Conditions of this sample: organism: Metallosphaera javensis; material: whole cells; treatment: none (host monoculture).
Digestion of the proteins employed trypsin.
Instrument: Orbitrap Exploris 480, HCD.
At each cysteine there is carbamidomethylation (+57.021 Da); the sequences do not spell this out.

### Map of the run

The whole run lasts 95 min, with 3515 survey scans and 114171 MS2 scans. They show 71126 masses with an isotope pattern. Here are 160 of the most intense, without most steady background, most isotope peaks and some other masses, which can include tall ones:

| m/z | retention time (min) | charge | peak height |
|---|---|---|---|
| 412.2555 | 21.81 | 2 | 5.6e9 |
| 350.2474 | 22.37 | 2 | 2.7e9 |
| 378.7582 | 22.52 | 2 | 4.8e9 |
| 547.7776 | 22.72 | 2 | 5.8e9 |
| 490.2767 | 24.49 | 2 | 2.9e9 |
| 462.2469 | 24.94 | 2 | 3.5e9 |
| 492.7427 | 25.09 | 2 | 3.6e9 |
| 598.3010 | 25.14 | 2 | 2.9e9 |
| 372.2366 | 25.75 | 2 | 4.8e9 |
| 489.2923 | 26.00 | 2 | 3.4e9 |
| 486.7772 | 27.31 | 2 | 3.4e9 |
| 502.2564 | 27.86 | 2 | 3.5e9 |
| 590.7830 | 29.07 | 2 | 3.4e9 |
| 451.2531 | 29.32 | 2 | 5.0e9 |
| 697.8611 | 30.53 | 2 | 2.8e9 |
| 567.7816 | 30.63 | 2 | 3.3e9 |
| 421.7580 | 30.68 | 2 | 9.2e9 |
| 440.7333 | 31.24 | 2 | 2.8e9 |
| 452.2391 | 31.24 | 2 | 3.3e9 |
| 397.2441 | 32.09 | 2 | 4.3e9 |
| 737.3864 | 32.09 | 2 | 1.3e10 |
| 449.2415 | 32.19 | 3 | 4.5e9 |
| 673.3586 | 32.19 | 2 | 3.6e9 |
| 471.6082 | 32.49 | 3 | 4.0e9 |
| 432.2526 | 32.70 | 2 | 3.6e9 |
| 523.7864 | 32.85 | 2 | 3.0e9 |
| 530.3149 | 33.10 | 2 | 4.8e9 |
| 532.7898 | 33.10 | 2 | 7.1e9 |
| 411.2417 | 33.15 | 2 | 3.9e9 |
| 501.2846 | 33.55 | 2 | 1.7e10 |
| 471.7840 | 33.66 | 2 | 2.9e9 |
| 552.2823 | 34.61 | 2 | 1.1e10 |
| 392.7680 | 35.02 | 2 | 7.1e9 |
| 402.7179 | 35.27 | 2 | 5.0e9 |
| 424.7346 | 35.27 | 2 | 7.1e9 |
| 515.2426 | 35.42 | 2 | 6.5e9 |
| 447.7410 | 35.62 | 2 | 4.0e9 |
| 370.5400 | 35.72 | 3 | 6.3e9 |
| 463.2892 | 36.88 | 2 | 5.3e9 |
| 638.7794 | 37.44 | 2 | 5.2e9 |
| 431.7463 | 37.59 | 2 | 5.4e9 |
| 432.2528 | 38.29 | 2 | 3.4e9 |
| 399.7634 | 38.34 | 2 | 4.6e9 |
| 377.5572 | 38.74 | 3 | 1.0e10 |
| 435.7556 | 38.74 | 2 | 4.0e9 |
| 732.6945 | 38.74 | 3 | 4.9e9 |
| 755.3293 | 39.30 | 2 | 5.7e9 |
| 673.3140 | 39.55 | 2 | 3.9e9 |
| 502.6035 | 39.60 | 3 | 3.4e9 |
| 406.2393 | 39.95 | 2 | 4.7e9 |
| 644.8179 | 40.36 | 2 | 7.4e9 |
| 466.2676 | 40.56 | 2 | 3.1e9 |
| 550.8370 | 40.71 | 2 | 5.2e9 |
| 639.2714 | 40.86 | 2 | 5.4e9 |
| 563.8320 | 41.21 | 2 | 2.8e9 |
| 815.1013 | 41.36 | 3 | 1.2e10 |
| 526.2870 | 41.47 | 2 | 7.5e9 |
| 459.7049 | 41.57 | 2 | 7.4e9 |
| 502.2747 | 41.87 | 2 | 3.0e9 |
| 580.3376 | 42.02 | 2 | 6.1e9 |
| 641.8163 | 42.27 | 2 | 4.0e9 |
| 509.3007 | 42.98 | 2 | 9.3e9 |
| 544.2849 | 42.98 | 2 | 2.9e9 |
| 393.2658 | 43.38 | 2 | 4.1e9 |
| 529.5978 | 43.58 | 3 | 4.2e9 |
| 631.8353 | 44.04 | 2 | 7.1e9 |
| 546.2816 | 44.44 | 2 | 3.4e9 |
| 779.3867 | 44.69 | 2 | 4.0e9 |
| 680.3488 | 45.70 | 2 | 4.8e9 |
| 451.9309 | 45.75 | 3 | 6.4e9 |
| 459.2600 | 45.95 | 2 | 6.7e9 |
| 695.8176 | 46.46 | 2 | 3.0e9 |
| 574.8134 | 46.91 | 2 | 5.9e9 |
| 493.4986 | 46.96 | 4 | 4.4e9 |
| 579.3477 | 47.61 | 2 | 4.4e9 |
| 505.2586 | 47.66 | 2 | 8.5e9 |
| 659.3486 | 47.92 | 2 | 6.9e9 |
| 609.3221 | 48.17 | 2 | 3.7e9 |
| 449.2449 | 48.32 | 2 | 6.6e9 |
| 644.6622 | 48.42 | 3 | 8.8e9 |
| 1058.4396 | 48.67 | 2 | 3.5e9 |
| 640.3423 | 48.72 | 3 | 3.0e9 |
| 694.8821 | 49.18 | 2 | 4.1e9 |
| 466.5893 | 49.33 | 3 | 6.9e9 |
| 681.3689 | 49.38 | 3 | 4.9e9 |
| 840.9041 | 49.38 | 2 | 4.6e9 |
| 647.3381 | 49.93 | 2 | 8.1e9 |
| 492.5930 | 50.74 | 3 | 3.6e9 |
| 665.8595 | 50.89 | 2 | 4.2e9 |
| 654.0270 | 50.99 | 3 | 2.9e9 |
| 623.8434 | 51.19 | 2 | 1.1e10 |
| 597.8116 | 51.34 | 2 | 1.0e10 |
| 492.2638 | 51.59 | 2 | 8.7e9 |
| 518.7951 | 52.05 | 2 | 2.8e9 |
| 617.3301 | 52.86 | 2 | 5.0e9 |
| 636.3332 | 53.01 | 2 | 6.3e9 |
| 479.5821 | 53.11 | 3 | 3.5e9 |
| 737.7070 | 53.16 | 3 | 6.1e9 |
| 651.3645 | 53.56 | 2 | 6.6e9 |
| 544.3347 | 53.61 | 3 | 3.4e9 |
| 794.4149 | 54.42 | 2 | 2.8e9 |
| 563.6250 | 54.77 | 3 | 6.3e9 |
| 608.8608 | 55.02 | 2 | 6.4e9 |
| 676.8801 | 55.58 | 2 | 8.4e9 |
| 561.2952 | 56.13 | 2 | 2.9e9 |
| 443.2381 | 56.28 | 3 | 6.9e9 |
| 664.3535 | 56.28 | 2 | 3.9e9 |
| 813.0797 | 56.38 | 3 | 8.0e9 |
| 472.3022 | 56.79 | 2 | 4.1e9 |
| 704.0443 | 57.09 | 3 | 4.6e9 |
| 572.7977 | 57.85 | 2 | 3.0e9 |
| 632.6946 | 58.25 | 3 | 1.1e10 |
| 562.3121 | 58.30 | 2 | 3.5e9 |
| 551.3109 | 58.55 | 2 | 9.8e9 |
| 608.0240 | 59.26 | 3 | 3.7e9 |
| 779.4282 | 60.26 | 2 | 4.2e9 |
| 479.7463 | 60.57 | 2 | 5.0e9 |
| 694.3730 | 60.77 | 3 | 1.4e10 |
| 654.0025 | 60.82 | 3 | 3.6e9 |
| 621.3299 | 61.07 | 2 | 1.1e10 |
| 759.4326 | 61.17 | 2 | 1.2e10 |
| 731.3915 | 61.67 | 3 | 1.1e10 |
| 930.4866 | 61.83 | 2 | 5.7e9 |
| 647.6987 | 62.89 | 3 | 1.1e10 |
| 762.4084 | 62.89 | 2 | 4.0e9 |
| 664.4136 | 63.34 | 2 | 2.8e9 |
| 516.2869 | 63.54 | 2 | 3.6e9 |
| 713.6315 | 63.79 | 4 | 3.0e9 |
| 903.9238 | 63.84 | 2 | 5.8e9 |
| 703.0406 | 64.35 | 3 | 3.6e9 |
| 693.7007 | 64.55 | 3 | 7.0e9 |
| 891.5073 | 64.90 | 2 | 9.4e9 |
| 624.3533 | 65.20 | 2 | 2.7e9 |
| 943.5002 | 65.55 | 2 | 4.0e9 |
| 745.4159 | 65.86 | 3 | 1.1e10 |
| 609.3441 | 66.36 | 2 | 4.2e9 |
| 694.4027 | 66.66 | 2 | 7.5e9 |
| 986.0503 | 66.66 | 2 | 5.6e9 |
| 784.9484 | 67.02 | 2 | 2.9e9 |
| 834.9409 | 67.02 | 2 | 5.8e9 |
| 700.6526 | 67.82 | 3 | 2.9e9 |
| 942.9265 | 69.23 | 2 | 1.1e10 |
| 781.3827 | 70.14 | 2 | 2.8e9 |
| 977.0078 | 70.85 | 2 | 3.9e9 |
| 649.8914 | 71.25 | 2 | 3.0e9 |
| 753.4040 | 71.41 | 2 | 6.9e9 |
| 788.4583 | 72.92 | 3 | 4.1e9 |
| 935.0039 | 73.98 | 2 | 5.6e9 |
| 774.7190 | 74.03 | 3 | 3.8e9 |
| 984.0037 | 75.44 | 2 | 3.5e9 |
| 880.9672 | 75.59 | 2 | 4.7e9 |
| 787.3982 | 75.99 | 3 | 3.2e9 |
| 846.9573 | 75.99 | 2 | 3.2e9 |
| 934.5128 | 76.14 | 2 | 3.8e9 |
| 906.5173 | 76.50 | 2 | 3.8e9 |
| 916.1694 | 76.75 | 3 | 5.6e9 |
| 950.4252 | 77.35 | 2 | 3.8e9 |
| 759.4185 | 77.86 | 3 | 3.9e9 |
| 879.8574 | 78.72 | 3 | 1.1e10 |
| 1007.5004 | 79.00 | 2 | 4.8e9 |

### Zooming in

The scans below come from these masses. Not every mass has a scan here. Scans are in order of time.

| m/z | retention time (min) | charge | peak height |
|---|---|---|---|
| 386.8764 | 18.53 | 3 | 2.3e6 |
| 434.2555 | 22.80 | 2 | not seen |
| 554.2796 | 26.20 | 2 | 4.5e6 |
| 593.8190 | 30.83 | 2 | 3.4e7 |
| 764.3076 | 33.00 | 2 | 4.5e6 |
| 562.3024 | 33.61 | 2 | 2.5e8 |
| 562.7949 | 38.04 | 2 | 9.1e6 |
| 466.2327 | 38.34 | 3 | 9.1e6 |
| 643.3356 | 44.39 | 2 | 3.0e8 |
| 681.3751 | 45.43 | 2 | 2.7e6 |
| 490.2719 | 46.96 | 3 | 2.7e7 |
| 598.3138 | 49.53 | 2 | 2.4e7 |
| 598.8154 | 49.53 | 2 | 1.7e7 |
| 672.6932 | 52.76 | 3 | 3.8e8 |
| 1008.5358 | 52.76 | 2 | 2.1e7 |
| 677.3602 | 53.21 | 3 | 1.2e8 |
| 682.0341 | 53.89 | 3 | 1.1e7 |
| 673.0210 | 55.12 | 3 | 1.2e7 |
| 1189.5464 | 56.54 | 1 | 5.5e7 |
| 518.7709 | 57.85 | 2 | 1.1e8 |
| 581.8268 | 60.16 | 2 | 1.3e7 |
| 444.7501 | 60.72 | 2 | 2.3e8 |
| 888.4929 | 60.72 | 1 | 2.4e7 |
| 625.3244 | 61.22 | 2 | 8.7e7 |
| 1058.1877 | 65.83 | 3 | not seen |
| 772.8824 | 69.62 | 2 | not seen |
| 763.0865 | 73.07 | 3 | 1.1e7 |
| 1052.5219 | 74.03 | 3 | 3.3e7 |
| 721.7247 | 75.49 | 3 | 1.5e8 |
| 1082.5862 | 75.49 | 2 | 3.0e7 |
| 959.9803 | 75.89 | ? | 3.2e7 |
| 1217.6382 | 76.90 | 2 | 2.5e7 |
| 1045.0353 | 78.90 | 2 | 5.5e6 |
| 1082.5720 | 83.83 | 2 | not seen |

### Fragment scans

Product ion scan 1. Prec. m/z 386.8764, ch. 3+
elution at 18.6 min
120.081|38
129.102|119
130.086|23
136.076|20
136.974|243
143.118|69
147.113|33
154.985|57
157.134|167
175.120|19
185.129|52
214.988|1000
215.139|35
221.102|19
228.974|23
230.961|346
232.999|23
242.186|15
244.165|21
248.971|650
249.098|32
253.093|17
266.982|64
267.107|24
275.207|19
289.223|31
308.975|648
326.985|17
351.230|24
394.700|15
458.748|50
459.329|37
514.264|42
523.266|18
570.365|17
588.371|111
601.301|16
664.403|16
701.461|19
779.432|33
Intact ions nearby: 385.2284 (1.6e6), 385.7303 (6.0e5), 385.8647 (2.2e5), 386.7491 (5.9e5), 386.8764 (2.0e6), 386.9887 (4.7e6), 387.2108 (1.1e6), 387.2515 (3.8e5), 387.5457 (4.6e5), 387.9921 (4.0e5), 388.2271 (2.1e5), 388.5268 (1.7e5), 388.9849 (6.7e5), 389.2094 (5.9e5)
Peak identities:
mz,ion
147.113,y1 +K
289.223,y2 +K[Methyl]
664.403,y5 +EFV
779.432,y6 +D
458.748,y7^2+ +H
523.266,y8^2+ +E
129.102,y1-H2O
130.086,y1-NH3
514.264,y8-H2O^2+
215.139,a2
120.081,F immonium
Candidate: LEHDEFVK[Methyl]K (confidence 0.30); else LEHDE[Methyl]FVKK (confidence 0.10); else anything else (confidence 0.60)

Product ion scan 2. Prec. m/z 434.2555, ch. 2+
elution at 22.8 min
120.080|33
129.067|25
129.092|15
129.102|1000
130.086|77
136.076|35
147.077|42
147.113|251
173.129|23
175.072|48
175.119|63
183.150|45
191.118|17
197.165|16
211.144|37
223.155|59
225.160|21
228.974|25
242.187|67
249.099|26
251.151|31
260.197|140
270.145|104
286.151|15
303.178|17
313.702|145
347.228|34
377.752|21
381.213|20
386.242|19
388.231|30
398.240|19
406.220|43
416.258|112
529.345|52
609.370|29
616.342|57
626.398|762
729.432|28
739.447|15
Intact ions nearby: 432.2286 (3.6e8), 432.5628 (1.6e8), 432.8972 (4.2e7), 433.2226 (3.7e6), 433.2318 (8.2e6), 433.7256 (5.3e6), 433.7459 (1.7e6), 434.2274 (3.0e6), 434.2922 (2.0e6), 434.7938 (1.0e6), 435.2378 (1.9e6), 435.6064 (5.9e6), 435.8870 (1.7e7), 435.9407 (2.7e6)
Peak identities: no ion series assigned
Candidate: no reliable match

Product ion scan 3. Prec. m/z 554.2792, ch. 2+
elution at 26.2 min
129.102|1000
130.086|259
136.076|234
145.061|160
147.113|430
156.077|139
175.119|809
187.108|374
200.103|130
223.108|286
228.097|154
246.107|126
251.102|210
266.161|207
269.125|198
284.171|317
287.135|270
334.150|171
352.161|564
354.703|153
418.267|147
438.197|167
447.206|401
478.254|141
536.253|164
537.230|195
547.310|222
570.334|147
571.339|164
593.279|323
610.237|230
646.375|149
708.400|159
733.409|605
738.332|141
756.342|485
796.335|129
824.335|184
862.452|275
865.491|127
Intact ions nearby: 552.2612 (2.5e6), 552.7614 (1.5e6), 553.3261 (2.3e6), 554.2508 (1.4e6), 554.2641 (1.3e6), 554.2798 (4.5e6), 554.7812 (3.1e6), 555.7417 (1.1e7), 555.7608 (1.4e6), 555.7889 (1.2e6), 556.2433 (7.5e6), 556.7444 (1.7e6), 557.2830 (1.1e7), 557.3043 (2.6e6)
Peak identities:
mz,ion
147.113,y1 +K
418.267,y4 +ASL
547.310,y5 +E
646.375,y6 +V
733.409,y7 +S
862.452,y8 +E
145.061,b2 +SG
246.107,b3 +T
129.102,y1-H2O
130.086,y1-NH3
228.097,b3-H2O
Candidate: SGTESVEASLK (confidence 0.99)

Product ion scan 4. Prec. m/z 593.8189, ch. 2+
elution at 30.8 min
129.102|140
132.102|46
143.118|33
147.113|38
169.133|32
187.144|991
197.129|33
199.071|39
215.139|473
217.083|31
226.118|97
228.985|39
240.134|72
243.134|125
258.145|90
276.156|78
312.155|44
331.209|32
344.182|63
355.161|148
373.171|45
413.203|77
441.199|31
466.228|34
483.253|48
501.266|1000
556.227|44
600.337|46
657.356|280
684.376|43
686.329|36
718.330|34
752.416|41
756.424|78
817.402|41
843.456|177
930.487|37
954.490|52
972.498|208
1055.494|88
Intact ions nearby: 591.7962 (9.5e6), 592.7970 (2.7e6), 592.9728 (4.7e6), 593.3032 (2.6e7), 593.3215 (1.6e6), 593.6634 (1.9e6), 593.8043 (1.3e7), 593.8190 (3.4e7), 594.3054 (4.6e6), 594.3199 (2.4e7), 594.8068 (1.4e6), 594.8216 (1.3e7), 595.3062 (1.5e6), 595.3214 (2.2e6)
Peak identities:
mz,ion
147.113,y1 +K
276.156,y2 +E
501.266,y4 +PQ
600.337,y5 +V
657.356,y6 +G
756.424,y7 +V
843.456,y8 +S
972.498,y9 +E
215.139,b2 +TL
344.182,b3 +E
129.102,y1-H2O
258.145,y2-H2O
483.253,y4-H2O
954.490,y9-H2O
197.129,b2-H2O
413.203,b4-H2O
187.144,a2
199.071,int(ES-H2O)
217.083,int(ES)
226.118,int(PQ)
243.134,int(LE)
355.161,int(PQE)
373.171,int(ESVG)
Candidate: TLESVGVPQEK (confidence 0.99)

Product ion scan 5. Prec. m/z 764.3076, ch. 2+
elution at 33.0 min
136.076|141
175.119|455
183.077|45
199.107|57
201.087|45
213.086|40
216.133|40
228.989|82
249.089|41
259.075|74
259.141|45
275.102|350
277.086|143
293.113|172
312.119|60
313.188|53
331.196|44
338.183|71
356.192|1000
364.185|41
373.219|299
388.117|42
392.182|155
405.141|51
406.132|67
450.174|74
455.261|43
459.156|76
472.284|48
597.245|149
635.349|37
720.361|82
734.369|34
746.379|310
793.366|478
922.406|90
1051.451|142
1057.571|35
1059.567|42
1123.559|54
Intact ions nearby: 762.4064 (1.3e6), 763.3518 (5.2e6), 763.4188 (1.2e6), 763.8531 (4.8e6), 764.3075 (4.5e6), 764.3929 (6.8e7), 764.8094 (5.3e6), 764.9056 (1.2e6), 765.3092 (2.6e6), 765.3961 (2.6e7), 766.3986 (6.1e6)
Peak identities:
mz,ion
175.119,y1 +R
450.174,y3 +CD
597.245,y4 +F
793.366,y6 +PV
922.406,y7 +E
1051.451,y8 +E
201.087,b2 +EA
183.077,b2-H2O
312.119,b3-H2O
459.156,b4-H2O
Candidate: EAEM[Oxidation]EEPVFCDR (confidence 0.98)

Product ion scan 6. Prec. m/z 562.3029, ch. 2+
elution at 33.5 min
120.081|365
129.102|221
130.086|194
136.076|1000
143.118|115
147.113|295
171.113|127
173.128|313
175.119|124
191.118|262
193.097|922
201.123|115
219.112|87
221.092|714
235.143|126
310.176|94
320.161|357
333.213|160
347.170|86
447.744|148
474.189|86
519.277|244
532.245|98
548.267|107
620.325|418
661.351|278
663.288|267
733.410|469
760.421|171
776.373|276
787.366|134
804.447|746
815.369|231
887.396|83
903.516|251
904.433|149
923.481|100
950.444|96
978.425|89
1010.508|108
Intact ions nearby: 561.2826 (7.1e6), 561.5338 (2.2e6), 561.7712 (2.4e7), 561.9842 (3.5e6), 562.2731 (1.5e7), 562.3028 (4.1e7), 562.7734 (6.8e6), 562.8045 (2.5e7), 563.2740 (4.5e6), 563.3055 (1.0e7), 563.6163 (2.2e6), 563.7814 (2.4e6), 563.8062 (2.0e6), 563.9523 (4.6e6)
Peak identities:
mz,ion
147.113,y1 +K
548.267,y5
661.351,y6 +L
760.421,y7 +V
923.481,y8 +Y
1010.508,y9 +S
201.123,b2 +LS
129.102,y1-H2O
130.086,y1-NH3
173.128,a2
136.076,Y immonium
Candidate: LSYVLNESAK (confidence 0.99)
Looks chimeric with: AFQLMNNER, charge 2, m/z 561.77; its peaks: y1 175.119, b2 219.112, b3 347.170, y4 532.245, y5 663.288, y6 776.373, y7 904.433

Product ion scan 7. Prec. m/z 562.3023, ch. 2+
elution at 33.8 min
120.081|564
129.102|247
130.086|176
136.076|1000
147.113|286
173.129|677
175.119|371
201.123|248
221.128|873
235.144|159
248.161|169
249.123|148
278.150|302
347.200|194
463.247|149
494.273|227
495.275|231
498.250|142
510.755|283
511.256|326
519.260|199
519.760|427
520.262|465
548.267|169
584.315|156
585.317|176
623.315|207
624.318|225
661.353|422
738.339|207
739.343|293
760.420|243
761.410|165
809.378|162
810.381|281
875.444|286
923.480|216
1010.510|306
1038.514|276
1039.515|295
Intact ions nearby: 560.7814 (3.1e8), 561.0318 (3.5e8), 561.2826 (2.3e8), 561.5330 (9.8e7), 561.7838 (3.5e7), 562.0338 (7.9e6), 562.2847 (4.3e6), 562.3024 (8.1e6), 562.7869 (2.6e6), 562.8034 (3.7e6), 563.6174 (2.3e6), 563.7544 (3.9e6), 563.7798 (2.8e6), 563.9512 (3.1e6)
Same precursor as scan 6 and at about the same time. The peaks in common include scan 6's b2, y1, y5, y6, y7, y8 and y9.
Peak identities:
mz,ion
147.113,y1 +K
548.267,y5
661.353,y6 +L
760.420,y7 +V
923.480,y8 +Y
1010.510,y9 +S
201.123,b2 +LS
129.102,y1-H2O
130.086,y1-NH3
173.129,a2
136.076,Y immonium
Candidate: LSYVLNESAK (confidence 0.99)

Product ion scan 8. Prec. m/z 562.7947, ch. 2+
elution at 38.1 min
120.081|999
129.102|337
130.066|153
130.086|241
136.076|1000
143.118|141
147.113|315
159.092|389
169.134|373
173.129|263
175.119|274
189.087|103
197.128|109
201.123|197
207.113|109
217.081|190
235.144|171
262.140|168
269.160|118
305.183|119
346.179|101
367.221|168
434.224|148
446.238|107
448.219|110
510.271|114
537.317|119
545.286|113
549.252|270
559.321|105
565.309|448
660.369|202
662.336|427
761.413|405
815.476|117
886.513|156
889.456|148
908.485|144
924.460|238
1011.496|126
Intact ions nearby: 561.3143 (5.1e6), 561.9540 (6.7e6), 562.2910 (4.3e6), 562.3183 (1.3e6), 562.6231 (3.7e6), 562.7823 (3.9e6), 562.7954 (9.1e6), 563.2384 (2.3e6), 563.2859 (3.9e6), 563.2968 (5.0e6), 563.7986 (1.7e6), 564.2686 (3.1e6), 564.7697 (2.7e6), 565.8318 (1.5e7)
Relative to scan 6, this peptide measures about 0.98 Da heavier. Recurring here: scan 6's b2 and y1. Moved by the same mass: scan 6's y5 to 549.252, y6 to 662.336, y8 to 924.460, y9 to 1011.496.
Peak identities:
mz,ion
147.113,y1 +K
305.183,y3 +SA
434.224,y4 +E
549.252,y5 +N[Deamidated]
662.336,y6 +L
924.460,y8 +YV
1011.496,y9 +S
201.123,b2 +LS
129.102,y1-H2O
130.086,y1-NH3
346.179,b3-H2O
173.129,a2
189.087,int(ES-CO)
217.081,int(ES)
136.076,Y immonium
Candidate: LSYVLN[Deamidated]ESAK (confidence 0.98)

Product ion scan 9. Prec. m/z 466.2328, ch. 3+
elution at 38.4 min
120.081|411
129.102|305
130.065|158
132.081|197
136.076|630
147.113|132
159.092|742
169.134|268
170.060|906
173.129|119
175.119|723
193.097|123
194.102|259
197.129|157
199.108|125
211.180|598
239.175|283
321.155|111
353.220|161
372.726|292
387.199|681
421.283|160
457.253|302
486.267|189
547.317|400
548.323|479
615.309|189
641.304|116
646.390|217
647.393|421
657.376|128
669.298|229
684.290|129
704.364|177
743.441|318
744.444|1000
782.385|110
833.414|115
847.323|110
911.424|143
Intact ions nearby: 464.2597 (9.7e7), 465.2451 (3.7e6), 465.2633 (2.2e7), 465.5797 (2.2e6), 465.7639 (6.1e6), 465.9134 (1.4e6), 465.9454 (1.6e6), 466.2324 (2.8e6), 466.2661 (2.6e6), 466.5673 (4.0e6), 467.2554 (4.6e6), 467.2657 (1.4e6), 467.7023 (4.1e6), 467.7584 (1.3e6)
Peak identities:
mz,ion
175.119,y1 +R
387.199,y3 +PD
194.102,y3^2+
486.267,y4 +V
615.309,y5 +E
669.298,b6
782.385,b7 +I
911.424,b8 +E
641.304,a6
136.076,Y immonium
Candidate: DPVHGYIEVPDR (confidence 0.90)

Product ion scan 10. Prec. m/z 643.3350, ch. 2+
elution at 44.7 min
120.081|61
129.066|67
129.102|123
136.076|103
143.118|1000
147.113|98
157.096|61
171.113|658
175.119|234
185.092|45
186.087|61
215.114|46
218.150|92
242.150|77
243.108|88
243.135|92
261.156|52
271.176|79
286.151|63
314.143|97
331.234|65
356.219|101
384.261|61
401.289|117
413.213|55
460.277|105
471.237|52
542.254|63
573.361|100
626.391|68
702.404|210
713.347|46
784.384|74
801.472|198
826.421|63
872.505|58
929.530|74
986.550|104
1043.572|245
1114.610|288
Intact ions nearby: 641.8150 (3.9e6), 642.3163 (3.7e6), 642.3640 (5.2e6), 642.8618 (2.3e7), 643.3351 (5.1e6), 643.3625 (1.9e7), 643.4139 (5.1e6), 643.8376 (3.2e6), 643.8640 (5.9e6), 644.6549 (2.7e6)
Peak identities:
mz,ion
147.113,y1 +K
261.156,y2 +N
185.092,b2 +SP
129.102,y1-H2O
157.096,a2
Candidate: SPEQVEELLNK (confidence 0.90)
Looks chimeric with: AVAGGGAVEIEIAK, charge 2, m/z 642.86; its peaks: b2 171.113, y2 218.150, b3 242.150, y3 331.234, b6 413.213, y4 460.277, y5 573.361, y6 702.404, y7 801.472, y8 872.505, y9 929.530, y10 986.550, y11 1043.572, y12 1114.610

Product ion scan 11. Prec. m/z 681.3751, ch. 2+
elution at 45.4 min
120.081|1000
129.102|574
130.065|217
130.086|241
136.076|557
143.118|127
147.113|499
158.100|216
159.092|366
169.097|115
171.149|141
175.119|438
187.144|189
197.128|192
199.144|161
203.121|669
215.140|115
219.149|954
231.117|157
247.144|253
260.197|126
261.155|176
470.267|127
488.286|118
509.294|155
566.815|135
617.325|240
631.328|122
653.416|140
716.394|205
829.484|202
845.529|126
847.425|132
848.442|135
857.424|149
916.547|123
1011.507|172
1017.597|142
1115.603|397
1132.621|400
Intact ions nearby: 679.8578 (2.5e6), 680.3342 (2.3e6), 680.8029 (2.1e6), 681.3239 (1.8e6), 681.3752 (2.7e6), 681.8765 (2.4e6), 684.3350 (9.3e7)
Peak identities:
mz,ion
147.113,y1 +K
261.155,y2 +N
488.286,y4 +QV
617.325,y5 +E
716.394,y6 +V
829.484,y7 +L
1115.603,y10 +GTQ
247.144,b2 +FV
129.102,y1-H2O
130.086,y1-NH3
470.267,y8-H2O^2+
219.149,a2
120.081,F immonium
Candidate: FVGTQLVEQVNK (confidence 0.99)

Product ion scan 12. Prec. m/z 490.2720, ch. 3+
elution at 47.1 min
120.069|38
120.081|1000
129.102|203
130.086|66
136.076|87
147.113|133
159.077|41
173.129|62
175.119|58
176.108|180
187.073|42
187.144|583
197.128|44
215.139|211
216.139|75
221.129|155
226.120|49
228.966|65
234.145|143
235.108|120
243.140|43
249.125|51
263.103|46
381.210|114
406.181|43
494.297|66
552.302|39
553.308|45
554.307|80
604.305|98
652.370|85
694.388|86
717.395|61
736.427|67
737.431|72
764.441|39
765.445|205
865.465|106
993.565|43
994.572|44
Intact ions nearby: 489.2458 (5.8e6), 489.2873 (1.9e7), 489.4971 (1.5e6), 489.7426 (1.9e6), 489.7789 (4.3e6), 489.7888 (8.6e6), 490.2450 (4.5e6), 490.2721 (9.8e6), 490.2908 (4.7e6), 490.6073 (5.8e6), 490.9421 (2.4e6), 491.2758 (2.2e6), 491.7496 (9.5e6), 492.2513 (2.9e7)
Peak identities:
mz,ion
147.113,y1 +K
234.145,y2 +S
381.210,y3 +F
494.297,y4 +L
736.427,y6 +EI
865.465,y7 +E
993.565,y8 +K
554.307,y9^2+ +N
249.125,b2 +FT
129.102,y1-H2O
130.086,y1-NH3
652.370,y11-H2O^2+
221.129,a2
187.144,int(TI-CO)
197.128,int(TI-H2O)
215.139,int(TI)
235.108,int(FS)
120.081,F immonium
994.572,y8 iso1
Candidate: FTINKEEILFSK (confidence 0.99)

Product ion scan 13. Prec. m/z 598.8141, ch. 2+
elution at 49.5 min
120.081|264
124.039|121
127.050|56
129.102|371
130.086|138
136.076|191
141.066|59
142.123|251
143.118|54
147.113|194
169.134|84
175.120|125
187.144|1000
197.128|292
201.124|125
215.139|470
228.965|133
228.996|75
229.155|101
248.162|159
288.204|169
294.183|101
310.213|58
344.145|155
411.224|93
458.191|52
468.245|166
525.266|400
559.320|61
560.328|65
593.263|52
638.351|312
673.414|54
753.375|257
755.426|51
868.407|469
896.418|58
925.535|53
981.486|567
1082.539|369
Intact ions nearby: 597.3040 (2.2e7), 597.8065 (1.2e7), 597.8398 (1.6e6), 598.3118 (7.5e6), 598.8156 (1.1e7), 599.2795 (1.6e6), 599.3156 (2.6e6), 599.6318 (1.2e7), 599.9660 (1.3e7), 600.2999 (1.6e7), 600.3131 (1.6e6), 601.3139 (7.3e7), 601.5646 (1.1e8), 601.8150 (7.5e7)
Peak identities:
mz,ion
147.113,y1 +K
248.162,y2 +T
411.224,y3 +Y
468.245,y4 +G
525.266,y5 +G
638.351,y6 +I
753.375,y7 +D
868.407,y8 +D
981.486,y9 +L
1082.539,y10 +T
215.139,b2 +IT
129.102,y1-H2O
130.086,y1-NH3
197.128,b2-H2O
310.213,b3-H2O
187.144,a2
344.145,int(LDD)
136.076,Y immonium
Candidate: ITLDDIGGYTK with an M+1 precursor (confidence 0.99)

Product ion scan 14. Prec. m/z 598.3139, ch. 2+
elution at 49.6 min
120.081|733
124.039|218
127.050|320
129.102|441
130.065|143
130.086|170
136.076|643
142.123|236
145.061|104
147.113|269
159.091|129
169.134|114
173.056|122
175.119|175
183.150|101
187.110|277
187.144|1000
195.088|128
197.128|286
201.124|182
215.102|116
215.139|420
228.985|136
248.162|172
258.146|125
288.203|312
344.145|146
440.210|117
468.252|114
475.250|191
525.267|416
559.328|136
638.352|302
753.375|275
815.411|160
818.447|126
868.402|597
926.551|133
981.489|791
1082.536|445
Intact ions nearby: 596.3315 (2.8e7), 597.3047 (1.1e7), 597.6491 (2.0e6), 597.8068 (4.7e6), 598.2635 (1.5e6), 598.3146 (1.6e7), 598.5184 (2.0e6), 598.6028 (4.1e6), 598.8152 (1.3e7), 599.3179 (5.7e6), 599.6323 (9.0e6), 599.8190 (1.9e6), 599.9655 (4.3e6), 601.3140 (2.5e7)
Peak identities:
mz,ion
147.113,y1 +K
248.162,y2 +T
468.252,y4 +GY
525.267,y5 +G
638.352,y6 +I
753.375,y7 +D
868.402,y8 +D
981.489,y9 +L
1082.536,y10 +T
215.139,b2 +IT
129.102,y1-H2O
130.086,y1-NH3
197.128,b2-H2O
187.144,a2
344.145,int(LDD)
136.076,Y immonium
Candidate: ITLDDIGGYTK (confidence 0.99)

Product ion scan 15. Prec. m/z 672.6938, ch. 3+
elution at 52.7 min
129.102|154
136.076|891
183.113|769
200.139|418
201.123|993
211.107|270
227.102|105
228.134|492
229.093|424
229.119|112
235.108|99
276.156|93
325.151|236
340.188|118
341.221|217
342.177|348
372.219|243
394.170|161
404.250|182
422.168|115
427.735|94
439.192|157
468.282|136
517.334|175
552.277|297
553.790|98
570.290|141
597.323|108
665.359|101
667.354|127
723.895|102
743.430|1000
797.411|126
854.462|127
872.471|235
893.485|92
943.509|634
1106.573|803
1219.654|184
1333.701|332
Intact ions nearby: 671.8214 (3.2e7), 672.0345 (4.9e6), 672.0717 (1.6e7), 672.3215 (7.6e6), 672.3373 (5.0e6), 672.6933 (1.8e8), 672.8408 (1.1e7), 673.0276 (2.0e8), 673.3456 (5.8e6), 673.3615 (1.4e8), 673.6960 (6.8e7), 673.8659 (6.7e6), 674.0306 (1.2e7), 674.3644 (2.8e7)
Peak identities:
mz,ion
276.156,y2 +EK
404.250,y3 +K
517.334,y4 +L
743.430,y6 +PE
372.219,y6^2+
872.471,y7 +E
943.509,y8 +A
1106.573,y9 +Y
553.790,y9^2+
1219.654,y10 +I
1333.701,y11 +N
667.354,y11^2+
723.895,y12^2+ +I
229.119,b2 +EV
570.290,b5 +NNL
797.411,b7 +IN
129.102,y1-H2O
854.462,y7-H2O
427.735,y7-H2O^2+
211.107,b2-H2O
325.151,b3-H2O
439.192,b4-H2O
552.277,b5-H2O
665.359,b6-H2O
201.123,a2
200.139,int(NL-CO)
227.102,int(EP)
228.134,int(NL)
229.093,int(NN)
235.108,int(YA)
340.188,int(PEL)
342.177,int(NNL)
468.282,int(PELK)
597.323,int(PELKE)
136.076,Y immonium
Candidate: EVNNLINIYAEPELKEK (confidence 0.99)

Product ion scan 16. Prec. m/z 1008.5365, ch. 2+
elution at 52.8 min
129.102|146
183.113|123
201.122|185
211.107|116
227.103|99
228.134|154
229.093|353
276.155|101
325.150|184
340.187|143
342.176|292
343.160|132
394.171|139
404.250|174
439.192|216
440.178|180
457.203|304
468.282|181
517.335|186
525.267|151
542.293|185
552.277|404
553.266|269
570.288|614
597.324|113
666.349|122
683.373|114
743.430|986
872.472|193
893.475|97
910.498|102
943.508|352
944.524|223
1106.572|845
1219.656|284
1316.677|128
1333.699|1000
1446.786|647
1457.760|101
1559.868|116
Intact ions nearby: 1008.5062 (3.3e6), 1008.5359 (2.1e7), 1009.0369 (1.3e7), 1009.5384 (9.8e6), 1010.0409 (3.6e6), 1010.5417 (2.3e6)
The same neutral mass as scan 15, at another charge and at about the same time. Shared peaks include that scan's y3, y4, y6, y7, y8, y9, y10 and y11.
Peak identities:
mz,ion
276.155,y2 +EK
404.250,y3 +K
517.335,y4 +L
743.430,y6 +PE
872.472,y7 +E
943.508,y8 +A
1106.572,y9 +Y
1219.656,y10 +I
1333.699,y11 +N
1446.786,y12 +I
1559.868,y13 +L
343.160,b3 +EVN
457.203,b4 +N
570.288,b5 +L
683.373,b6 +I
910.498,b8 +NI
129.102,y1-H2O
1316.677,y11-NH3
211.107,b2-H2O
325.150,b3-H2O
439.192,b4-H2O
440.178,b4-NH3
552.277,b5-H2O
553.266,b5-NH3
666.349,b6-NH3
893.475,b8-NH3
201.122,a2
542.293,a5
227.103,int(EP)
228.134,int(NL)
229.093,int(NN)
340.187,int(PEL)
342.176,int(NNL)
468.282,int(PELK)
597.324,int(PELKE)
Candidate: EVNNLINIYAEPELKEK (confidence 0.99)

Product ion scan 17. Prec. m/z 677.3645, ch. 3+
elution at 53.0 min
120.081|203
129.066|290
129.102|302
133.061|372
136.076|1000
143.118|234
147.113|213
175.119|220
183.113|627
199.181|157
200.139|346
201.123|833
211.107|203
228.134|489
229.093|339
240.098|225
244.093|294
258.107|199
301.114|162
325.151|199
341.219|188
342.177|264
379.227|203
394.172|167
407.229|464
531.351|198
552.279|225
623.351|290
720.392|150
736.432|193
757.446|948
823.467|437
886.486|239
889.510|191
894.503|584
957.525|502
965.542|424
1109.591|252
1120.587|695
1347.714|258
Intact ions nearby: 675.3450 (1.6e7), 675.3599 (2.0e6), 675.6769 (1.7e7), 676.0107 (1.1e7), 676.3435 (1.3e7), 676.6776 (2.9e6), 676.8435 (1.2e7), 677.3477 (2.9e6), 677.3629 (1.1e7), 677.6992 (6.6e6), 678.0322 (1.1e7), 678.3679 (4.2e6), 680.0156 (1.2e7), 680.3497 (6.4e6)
Peak identities:
mz,ion
147.113,y1 +K
531.351,y4 +LK[Methyl]E
757.446,y6 +PE
379.227,y6^2+
886.486,y7 +E
957.525,y8 +A
1120.587,y9 +Y
1347.714,y11 +NI
129.102,y1-H2O
211.107,b2-H2O
325.151,b3-H2O
552.279,b5-H2O
201.123,a2
200.139,int(NL-CO)
228.134,int(NL)
229.093,int(NN)
341.219,int(NLI)
342.177,int(NNL)
136.076,Y immonium
Candidate: EVNNLINIYAEPELK[Methyl]EK (confidence 0.30); else EVNNLINIYAEPELKE[Methyl]K (confidence 0.10); else anything else (confidence 0.60)

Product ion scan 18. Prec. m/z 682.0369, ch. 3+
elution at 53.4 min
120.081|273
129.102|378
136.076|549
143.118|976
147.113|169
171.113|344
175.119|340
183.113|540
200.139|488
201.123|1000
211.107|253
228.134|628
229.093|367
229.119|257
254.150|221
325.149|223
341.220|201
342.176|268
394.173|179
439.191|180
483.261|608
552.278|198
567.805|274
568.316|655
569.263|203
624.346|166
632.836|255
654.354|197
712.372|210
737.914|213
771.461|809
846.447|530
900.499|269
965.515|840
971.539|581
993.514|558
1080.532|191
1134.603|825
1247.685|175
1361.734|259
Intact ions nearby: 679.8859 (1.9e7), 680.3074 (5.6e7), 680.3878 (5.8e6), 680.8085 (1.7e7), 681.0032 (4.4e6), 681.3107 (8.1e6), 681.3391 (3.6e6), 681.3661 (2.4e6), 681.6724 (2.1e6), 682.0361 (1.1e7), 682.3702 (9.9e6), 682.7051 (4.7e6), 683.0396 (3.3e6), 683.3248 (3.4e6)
Peak identities:
mz,ion
147.113,y1 +K
771.461,y6
900.499,y7 +E
971.539,y8 +A
1134.603,y9 +Y
567.805,y9^2+
1247.685,y10 +I
624.346,y10^2+
1361.734,y11 +N
737.914,y12^2+ +I
229.119,b2 +EV
129.102,y1-H2O
211.107,b2-H2O
325.149,b3-H2O
439.191,b4-H2O
552.278,b5-H2O
201.123,a2
200.139,int(NL-CO)
228.134,int(NL)
229.093,int(NN)
341.220,int(NLI)
342.176,int(NNL)
136.076,Y immonium
Candidate: EVNNLINIYAEPE[Methyl]LK[Methyl]EK (confidence 0.35); else EVNNLINIYAEPELK[Methyl]E[Methyl]K (confidence 0.35); else EVNNLINIYAEPE[Methyl]LKE[Methyl]K (confidence 0.10); else anything else (confidence 0.20)

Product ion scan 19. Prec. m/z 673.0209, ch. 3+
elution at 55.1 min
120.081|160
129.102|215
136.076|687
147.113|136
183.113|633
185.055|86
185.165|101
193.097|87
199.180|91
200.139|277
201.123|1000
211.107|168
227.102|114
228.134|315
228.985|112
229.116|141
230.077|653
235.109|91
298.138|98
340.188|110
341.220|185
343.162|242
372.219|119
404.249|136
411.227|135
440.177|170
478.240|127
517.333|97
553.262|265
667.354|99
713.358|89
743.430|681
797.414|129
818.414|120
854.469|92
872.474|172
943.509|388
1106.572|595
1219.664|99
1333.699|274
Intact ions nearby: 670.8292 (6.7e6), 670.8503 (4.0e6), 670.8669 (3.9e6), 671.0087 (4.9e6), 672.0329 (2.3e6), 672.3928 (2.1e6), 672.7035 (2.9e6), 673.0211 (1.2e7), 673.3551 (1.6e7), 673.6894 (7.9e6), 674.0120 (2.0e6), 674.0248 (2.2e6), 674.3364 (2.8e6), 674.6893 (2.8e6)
Compared with scan 15, this peptide measures about 0.98 Da heavier. The peaks in common include that scan's y6, y6^2+, y7, y8, y9, y10, y11 and y11^2+.
Peak identities:
mz,ion
147.113,y1 +K
404.249,y3 +KE
517.333,y4 +L
743.430,y6 +PE
372.219,y6^2+
872.474,y7 +E
943.509,y8 +A
1106.572,y9 +Y
1219.664,y10 +I
1333.699,y11 +N
667.354,y11^2+
229.116,b2 +EV
343.162,b3 +N
129.102,y1-H2O
854.469,y7-H2O
211.107,b2-H2O
440.177,b4-H2O
553.262,b5-H2O
201.123,a2
200.139,int(IN-CO)
227.102,int(EP)
228.134,int(IN)
230.077,int(NN[Deamidated])
235.109,int(YA)
298.138,int(AEP)
340.188,int(PEL)
341.220,int(LIN)
136.076,Y immonium
Candidate: EVNN[Deamidated]LINIYAEPELKEK (confidence 0.75); else EVN[Deamidated]NLINIYAEPELKEK (confidence 0.15)

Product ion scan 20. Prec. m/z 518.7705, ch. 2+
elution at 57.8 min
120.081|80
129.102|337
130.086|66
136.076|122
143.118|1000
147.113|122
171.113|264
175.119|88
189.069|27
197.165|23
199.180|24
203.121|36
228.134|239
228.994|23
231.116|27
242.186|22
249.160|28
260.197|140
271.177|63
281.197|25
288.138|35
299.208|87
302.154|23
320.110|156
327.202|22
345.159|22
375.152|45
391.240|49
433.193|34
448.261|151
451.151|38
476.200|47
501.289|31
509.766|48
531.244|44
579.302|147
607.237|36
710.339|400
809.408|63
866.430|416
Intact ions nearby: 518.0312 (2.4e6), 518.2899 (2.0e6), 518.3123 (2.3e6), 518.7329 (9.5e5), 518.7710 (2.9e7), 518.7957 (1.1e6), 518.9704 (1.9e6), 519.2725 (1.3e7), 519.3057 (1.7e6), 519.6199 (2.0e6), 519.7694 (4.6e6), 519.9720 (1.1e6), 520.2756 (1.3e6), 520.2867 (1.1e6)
Peak identities:
mz,ion
147.113,y1 +K
260.197,y2 +L
391.240,y3 +M
448.261,y4 +G
579.302,y5 +M
710.339,y6 +M
809.408,y7 +V
866.430,y8 +G
171.113,b2 +GL
228.134,b3 +G
327.202,b4 +V
129.102,y1-H2O
130.086,y1-NH3
242.186,y2-H2O
143.118,a2
299.208,a4
509.766,precursor-H2O^2+
189.069,int(MG)
203.121,int(VM-CO)
231.116,int(VM)
288.138,int(GVM)
302.154,int(GML)
320.110,int(MMG)
433.193,int(MGML)
451.151,int(MMGM)
Candidate: GLGVMMGMLK (confidence 0.99)

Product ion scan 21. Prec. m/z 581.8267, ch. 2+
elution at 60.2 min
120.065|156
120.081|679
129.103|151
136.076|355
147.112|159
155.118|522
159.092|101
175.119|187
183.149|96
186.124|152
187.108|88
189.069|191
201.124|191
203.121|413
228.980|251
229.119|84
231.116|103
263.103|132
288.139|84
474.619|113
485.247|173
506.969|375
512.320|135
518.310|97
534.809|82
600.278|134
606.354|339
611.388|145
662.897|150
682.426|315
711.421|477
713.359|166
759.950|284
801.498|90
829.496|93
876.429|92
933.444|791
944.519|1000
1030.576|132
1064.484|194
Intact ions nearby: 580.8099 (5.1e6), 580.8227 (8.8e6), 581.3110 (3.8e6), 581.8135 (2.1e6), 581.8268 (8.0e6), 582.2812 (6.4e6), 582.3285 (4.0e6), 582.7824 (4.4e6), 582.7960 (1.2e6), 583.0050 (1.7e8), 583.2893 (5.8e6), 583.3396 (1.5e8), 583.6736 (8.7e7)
Peak identities:
mz,ion
120.065,y1 +T
512.320,b4
611.388,b5 +V
682.426,b6 +A
829.496,b7 +F
944.519,b8 +D
201.124,y2-H2O
801.498,a7
120.081,F immonium
Candidate: RLLEVAFDVT (confidence 0.95)

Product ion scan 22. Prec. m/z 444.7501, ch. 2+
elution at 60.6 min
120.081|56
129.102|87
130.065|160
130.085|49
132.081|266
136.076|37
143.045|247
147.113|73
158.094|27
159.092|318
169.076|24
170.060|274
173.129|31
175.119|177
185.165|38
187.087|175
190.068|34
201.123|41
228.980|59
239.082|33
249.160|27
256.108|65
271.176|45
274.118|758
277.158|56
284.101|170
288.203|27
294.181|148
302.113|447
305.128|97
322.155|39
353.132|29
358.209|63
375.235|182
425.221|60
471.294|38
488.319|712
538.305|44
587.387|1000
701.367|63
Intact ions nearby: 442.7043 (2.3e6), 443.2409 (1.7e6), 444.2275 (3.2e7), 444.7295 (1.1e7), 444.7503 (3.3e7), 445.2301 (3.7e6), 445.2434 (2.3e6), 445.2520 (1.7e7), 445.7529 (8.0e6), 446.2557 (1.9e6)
Peak identities:
mz,ion
175.119,y1 +R
288.203,y2 +L
375.235,y3 +S
488.319,y4 +L
587.387,y5 +V
302.113,b2 +DW
158.094,y1-NH3
271.176,y2-NH3
358.209,y3-NH3
471.294,y4-NH3
284.101,b2-H2O
274.118,a2
173.129,int(LS-CO)
201.123,int(LS)
159.092,W immonium
Candidate: DWVLSLR (confidence 0.99)

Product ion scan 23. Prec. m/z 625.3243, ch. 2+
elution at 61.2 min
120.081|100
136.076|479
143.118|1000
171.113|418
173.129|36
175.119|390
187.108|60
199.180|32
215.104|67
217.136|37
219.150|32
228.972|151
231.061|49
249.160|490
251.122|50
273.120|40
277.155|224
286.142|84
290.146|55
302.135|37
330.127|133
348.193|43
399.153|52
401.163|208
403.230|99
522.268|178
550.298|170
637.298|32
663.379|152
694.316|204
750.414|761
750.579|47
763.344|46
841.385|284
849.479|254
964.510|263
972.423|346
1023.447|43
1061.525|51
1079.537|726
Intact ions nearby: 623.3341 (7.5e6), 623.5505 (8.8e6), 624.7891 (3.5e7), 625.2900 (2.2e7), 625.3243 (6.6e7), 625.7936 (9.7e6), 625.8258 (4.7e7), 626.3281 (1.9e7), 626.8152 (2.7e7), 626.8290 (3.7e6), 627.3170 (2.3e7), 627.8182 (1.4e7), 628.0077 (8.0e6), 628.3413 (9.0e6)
Peak identities:
mz,ion
175.119,y1 +R
290.146,y2 +D
403.230,y3 +L
550.298,y4 +F
663.379,y5 +L
750.414,y6 +S
849.479,y7 +V
964.510,y8 +D
1079.537,y9 +D
171.113,b2 +AV
286.142,b3 +D
401.163,b4 +D
273.120,y2-NH3
1061.525,y9-H2O
143.118,a2
187.108,int(VS)
215.104,int(VD)
231.061,int(DD)
302.135,int(DVS)
330.127,int(VDD)
348.193,int(SLF)
120.081,F immonium
Candidate: AVDDVSLFLDR (confidence 0.99)
Looks chimeric with: YLMFGDAFER, charge 2, m/z 624.79; its peaks: b2 277.155, y4 522.268, y5 637.298, y6 694.316, y7 841.385, y8 972.423

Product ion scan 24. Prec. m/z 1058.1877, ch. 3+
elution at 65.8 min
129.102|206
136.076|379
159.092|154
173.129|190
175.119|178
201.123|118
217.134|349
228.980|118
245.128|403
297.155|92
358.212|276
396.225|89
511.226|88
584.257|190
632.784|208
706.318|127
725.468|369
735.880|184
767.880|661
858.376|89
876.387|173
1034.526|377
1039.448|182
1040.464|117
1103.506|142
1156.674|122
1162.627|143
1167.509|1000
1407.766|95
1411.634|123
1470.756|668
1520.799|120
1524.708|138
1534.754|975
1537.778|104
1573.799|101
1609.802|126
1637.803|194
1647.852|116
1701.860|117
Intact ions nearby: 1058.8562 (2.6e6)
Peak identities: no ion series assigned
Candidate: not identified

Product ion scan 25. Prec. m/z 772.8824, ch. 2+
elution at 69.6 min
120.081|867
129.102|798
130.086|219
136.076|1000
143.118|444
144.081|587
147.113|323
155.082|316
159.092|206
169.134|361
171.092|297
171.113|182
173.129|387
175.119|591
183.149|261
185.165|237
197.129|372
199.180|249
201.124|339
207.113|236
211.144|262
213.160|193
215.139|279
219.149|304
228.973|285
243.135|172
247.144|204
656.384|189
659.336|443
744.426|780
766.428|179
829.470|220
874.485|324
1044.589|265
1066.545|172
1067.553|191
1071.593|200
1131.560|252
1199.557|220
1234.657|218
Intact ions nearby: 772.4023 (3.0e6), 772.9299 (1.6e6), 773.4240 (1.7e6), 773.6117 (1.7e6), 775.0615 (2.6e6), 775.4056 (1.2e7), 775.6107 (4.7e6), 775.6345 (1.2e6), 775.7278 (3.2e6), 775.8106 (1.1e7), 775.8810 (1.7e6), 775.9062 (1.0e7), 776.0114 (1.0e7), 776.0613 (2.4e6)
Peak identities:
mz,ion
175.119,y1 +R
766.428,y6
1199.557,y10
247.144,b2 +VF
219.149,a2
120.081,F immonium
Candidate: VFVTGCDFPFLSR (confidence 0.55); else anything else (confidence 0.45)

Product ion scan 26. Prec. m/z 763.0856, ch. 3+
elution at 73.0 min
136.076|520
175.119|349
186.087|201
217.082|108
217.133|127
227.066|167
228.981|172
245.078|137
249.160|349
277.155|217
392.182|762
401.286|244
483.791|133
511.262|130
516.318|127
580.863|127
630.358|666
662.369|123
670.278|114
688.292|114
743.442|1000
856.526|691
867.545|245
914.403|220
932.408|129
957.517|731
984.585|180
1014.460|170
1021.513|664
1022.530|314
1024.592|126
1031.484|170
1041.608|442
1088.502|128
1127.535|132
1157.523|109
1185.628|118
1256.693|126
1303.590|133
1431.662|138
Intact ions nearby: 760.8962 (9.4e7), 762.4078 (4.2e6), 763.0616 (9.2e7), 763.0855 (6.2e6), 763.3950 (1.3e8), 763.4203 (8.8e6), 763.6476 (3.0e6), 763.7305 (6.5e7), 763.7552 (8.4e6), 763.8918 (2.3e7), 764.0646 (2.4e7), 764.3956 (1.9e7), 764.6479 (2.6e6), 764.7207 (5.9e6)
Peak identities:
mz,ion
175.119,y1 +R
401.286,y3 +LI
867.545,y8
580.863,y11^2+ +PPV
1014.460,b8
1127.535,b9 +I
136.076,Y immonium
Candidate: ELENDHYIIPPVPQIGALIR (confidence 0.90)

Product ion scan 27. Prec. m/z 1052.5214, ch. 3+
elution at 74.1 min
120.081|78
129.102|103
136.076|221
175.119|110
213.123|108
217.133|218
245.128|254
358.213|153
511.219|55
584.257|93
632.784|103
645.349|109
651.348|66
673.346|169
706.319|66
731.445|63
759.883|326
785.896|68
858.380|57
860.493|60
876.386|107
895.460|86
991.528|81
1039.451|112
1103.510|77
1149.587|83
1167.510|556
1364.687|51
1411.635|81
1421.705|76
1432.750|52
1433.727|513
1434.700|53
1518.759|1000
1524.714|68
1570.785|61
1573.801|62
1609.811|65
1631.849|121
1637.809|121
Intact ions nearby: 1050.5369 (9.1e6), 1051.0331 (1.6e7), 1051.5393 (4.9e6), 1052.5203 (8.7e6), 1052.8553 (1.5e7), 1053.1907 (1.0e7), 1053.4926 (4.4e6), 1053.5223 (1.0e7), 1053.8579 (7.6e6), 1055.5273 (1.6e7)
Peak identities:
mz,ion
175.119,y1 +R
731.445,y7
860.493,y8 +E
991.528,y9 +M
1149.587,y11 +SA
1364.687,y14 +GGT
1421.705,y15 +G
1518.759,y16 +P
759.883,y16^2+
1631.849,y17 +I
358.213,int(PFI)
120.081,F immonium
136.076,Y immonium
Candidate: RLMGADETYQ[Deamidated]PFIIPGGGTSAMESVASVLR with an M+1 precursor (confidence 0.65); else RLMGADETYQPFIIPGGGTSAMESVASVLR with an M+2 precursor (confidence 0.25)

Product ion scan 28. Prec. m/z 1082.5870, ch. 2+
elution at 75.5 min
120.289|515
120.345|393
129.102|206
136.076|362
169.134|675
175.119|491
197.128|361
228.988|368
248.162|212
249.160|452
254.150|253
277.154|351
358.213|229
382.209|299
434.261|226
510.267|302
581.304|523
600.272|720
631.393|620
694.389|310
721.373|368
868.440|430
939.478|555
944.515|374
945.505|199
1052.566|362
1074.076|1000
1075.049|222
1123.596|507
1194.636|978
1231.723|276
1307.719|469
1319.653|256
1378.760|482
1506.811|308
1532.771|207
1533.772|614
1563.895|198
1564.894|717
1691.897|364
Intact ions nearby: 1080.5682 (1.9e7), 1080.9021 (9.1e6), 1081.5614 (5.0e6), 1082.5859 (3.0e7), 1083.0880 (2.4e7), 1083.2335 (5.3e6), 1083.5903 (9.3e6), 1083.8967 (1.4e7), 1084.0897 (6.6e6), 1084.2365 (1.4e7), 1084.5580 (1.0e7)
Peak identities:
mz,ion
175.119,y1 +R
631.393,y5
1563.895,y13
600.272,b5
1532.771,b13
945.505,b16^2+ +PLF
136.076,Y immonium
1533.772,b13 iso1
1564.894,y13 iso1
Candidate: REAQDYGLPFIIEPLFVR with an M+1 precursor (confidence 0.60); else anything else (confidence 0.40)

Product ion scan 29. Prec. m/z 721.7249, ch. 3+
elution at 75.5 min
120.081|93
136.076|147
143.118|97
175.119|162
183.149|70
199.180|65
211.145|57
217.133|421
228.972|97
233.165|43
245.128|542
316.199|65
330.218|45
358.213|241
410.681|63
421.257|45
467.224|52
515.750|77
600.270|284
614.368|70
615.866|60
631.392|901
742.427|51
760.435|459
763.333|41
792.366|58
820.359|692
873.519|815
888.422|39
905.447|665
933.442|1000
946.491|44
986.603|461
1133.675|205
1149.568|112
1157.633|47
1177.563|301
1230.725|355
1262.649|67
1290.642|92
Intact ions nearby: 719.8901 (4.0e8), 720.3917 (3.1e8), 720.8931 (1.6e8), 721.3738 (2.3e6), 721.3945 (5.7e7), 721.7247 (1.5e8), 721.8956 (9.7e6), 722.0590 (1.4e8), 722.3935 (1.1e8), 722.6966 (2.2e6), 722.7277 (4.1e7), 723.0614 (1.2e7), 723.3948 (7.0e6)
Peak identities:
mz,ion
175.119,y1 +R
421.257,y3 +FV
631.392,y5 +PL
316.199,y5^2+
760.435,y6 +E
873.519,y7 +I
986.603,y8 +I
1133.675,y9 +F
1230.725,y10 +P
615.866,y10^2+
600.270,b5
763.333,b6 +Y
820.359,b7 +G
410.681,b7^2+
933.442,b8 +L
467.224,b8^2+
515.750,b9^2+ +P
1177.563,b10 +F
1290.642,b11 +I
614.368,y5-NH3
742.427,y6-H2O
792.366,a7
905.447,a8
1149.568,a10
1262.649,a11
183.149,int(LP-CO)
211.145,int(LP)
217.133,int(PF-CO)
245.128,int(PF)
358.213,int(LPF)
120.081,F immonium
136.076,Y immonium
Candidate: REAQDYGLPFIIEPLFVR (confidence 0.99)

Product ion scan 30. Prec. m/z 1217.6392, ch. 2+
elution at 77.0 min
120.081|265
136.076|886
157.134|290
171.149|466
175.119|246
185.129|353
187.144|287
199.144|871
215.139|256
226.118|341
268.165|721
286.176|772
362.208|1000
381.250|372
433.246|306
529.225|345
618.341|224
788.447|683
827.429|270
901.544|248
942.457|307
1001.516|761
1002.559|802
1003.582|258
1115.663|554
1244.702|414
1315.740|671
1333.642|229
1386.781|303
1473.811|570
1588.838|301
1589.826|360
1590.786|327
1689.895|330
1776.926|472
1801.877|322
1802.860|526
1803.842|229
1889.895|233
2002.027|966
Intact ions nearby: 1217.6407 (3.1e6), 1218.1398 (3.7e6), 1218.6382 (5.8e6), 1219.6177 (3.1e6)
Peak identities:
mz,ion
175.119,y1 +R
618.341,y6
788.447,y8 +GL
1115.663,y11 +LTI
1244.702,y12 +E
1315.740,y13 +A
1386.781,y14 +A
1473.811,y15 +S
1588.838,y16 +D
1689.895,y17 +T
1776.926,y18 +S
2002.027,y21 +PGA
1001.516,y21^2+
199.144,b2 +VV
362.208,b3 +Y
433.246,b4 +A
171.149,a2
187.144,int(LT-CO)
215.139,int(LT)
226.118,int(APG)
529.225,int(PGASTD)
136.076,Y immonium
Candidate: VVYAPGASTDSAAELTIGLMLAGAR (confidence 0.99)
Looks chimeric with: AITIFSPDGSLYQVDYAFEAVK, charge 2, m/z 1217.61; its peaks: b2 185.129, b3 286.176, y7 827.429, y8 942.457, y16 1801.877

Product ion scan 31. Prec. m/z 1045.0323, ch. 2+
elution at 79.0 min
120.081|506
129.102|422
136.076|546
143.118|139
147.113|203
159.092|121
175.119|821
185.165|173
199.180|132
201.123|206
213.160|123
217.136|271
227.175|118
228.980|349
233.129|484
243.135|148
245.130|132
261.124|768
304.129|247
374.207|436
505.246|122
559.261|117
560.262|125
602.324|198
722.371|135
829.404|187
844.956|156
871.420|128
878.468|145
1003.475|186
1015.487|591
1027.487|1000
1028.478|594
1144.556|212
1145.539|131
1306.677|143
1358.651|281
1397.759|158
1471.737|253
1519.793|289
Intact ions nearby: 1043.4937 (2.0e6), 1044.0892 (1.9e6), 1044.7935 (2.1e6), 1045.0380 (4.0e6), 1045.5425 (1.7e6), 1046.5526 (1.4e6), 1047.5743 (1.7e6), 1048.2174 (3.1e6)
Peak identities:
mz,ion
147.113,y1 +K
829.404,y7
1144.556,y10 +ESV
1358.651,y12 +DV
1471.737,y13 +I
245.130,b2 +MI
505.246,b4 +PY
129.102,y1-H2O
217.136,a2
374.207,int(IPY)
120.081,F immonium
136.076,Y immonium
Candidate: MIPYLIDVESVFDFSSVK (confidence 0.90)

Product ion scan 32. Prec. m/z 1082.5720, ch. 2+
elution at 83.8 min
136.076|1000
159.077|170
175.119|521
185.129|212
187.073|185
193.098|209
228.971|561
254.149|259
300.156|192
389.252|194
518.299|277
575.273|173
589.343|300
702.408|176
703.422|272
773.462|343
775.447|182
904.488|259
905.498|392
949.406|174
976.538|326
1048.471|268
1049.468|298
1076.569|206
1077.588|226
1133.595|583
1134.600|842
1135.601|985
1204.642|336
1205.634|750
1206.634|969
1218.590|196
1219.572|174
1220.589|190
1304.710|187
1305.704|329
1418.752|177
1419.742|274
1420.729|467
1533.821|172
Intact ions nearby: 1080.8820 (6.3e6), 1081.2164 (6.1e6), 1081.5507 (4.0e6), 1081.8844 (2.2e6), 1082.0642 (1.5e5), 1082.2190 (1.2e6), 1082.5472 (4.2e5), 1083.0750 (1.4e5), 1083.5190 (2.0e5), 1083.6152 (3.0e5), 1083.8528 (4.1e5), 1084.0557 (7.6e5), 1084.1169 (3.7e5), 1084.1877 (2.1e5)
Peak identities: no ion series assigned
Candidate: unassigned

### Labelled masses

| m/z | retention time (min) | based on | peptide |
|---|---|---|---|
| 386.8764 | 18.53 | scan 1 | LEHDEFVK[Methyl]K (only a guess) |
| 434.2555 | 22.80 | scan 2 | unlabelled |
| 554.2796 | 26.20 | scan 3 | SGTESVEASLK |
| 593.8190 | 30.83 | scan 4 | TLESVGVPQEK |
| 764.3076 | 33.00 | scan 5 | EAEM[Oxidation]EEPVFCDR |
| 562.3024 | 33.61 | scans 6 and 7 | LSYVLNESAK |
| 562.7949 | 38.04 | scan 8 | LSYVLN[Deamidated]ESAK |
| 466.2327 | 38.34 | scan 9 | DPVHGYIEVPDR |
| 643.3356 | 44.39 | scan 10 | SPEQVEELLNK |
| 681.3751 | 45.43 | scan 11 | FVGTQLVEQVNK |
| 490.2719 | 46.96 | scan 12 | FTINKEEILFSK |
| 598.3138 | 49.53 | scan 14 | ITLDDIGGYTK |
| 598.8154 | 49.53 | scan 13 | ITLDDIGGYTK with an M+1 precursor |
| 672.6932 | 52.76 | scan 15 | EVNNLINIYAEPELKEK |
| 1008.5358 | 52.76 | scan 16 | EVNNLINIYAEPELKEK |
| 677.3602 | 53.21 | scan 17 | EVNNLINIYAEPELK[Methyl]EK (only a guess) |
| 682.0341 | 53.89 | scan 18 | EVNNLINIYAEPE[Methyl]LK[Methyl]EK (site uncertain) |
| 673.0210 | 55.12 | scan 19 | EVNN[Deamidated]LINIYAEPELKEK (uncertain) |
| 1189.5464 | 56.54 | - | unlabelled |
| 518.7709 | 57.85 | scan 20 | GLGVMMGMLK |
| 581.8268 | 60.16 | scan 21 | RLLEVAFDVT |
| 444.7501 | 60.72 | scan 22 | DWVLSLR |
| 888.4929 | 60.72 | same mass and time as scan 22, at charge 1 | DWVLSLR |
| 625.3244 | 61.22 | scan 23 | AVDDVSLFLDR |
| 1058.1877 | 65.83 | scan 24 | unlabelled |
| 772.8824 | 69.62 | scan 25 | VFVTGCDFPFLSR (uncertain) |
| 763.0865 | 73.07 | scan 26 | ELENDHYIIPPVPQIGALIR |
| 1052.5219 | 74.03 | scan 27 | RLMGADETYQ[Deamidated]PFIIPGGGTSAMESVASVLR with an M+1 precursor (uncertain) |
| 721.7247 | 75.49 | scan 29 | REAQDYGLPFIIEPLFVR |
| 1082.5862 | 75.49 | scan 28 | REAQDYGLPFIIEPLFVR with an M+1 precursor (uncertain) |
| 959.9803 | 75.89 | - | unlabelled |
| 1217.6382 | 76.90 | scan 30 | VVYAPGASTDSAAELTIGLMLAGAR |
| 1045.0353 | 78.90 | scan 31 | MIPYLIDVESVFDFSSVK |
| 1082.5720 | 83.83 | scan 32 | unlabelled |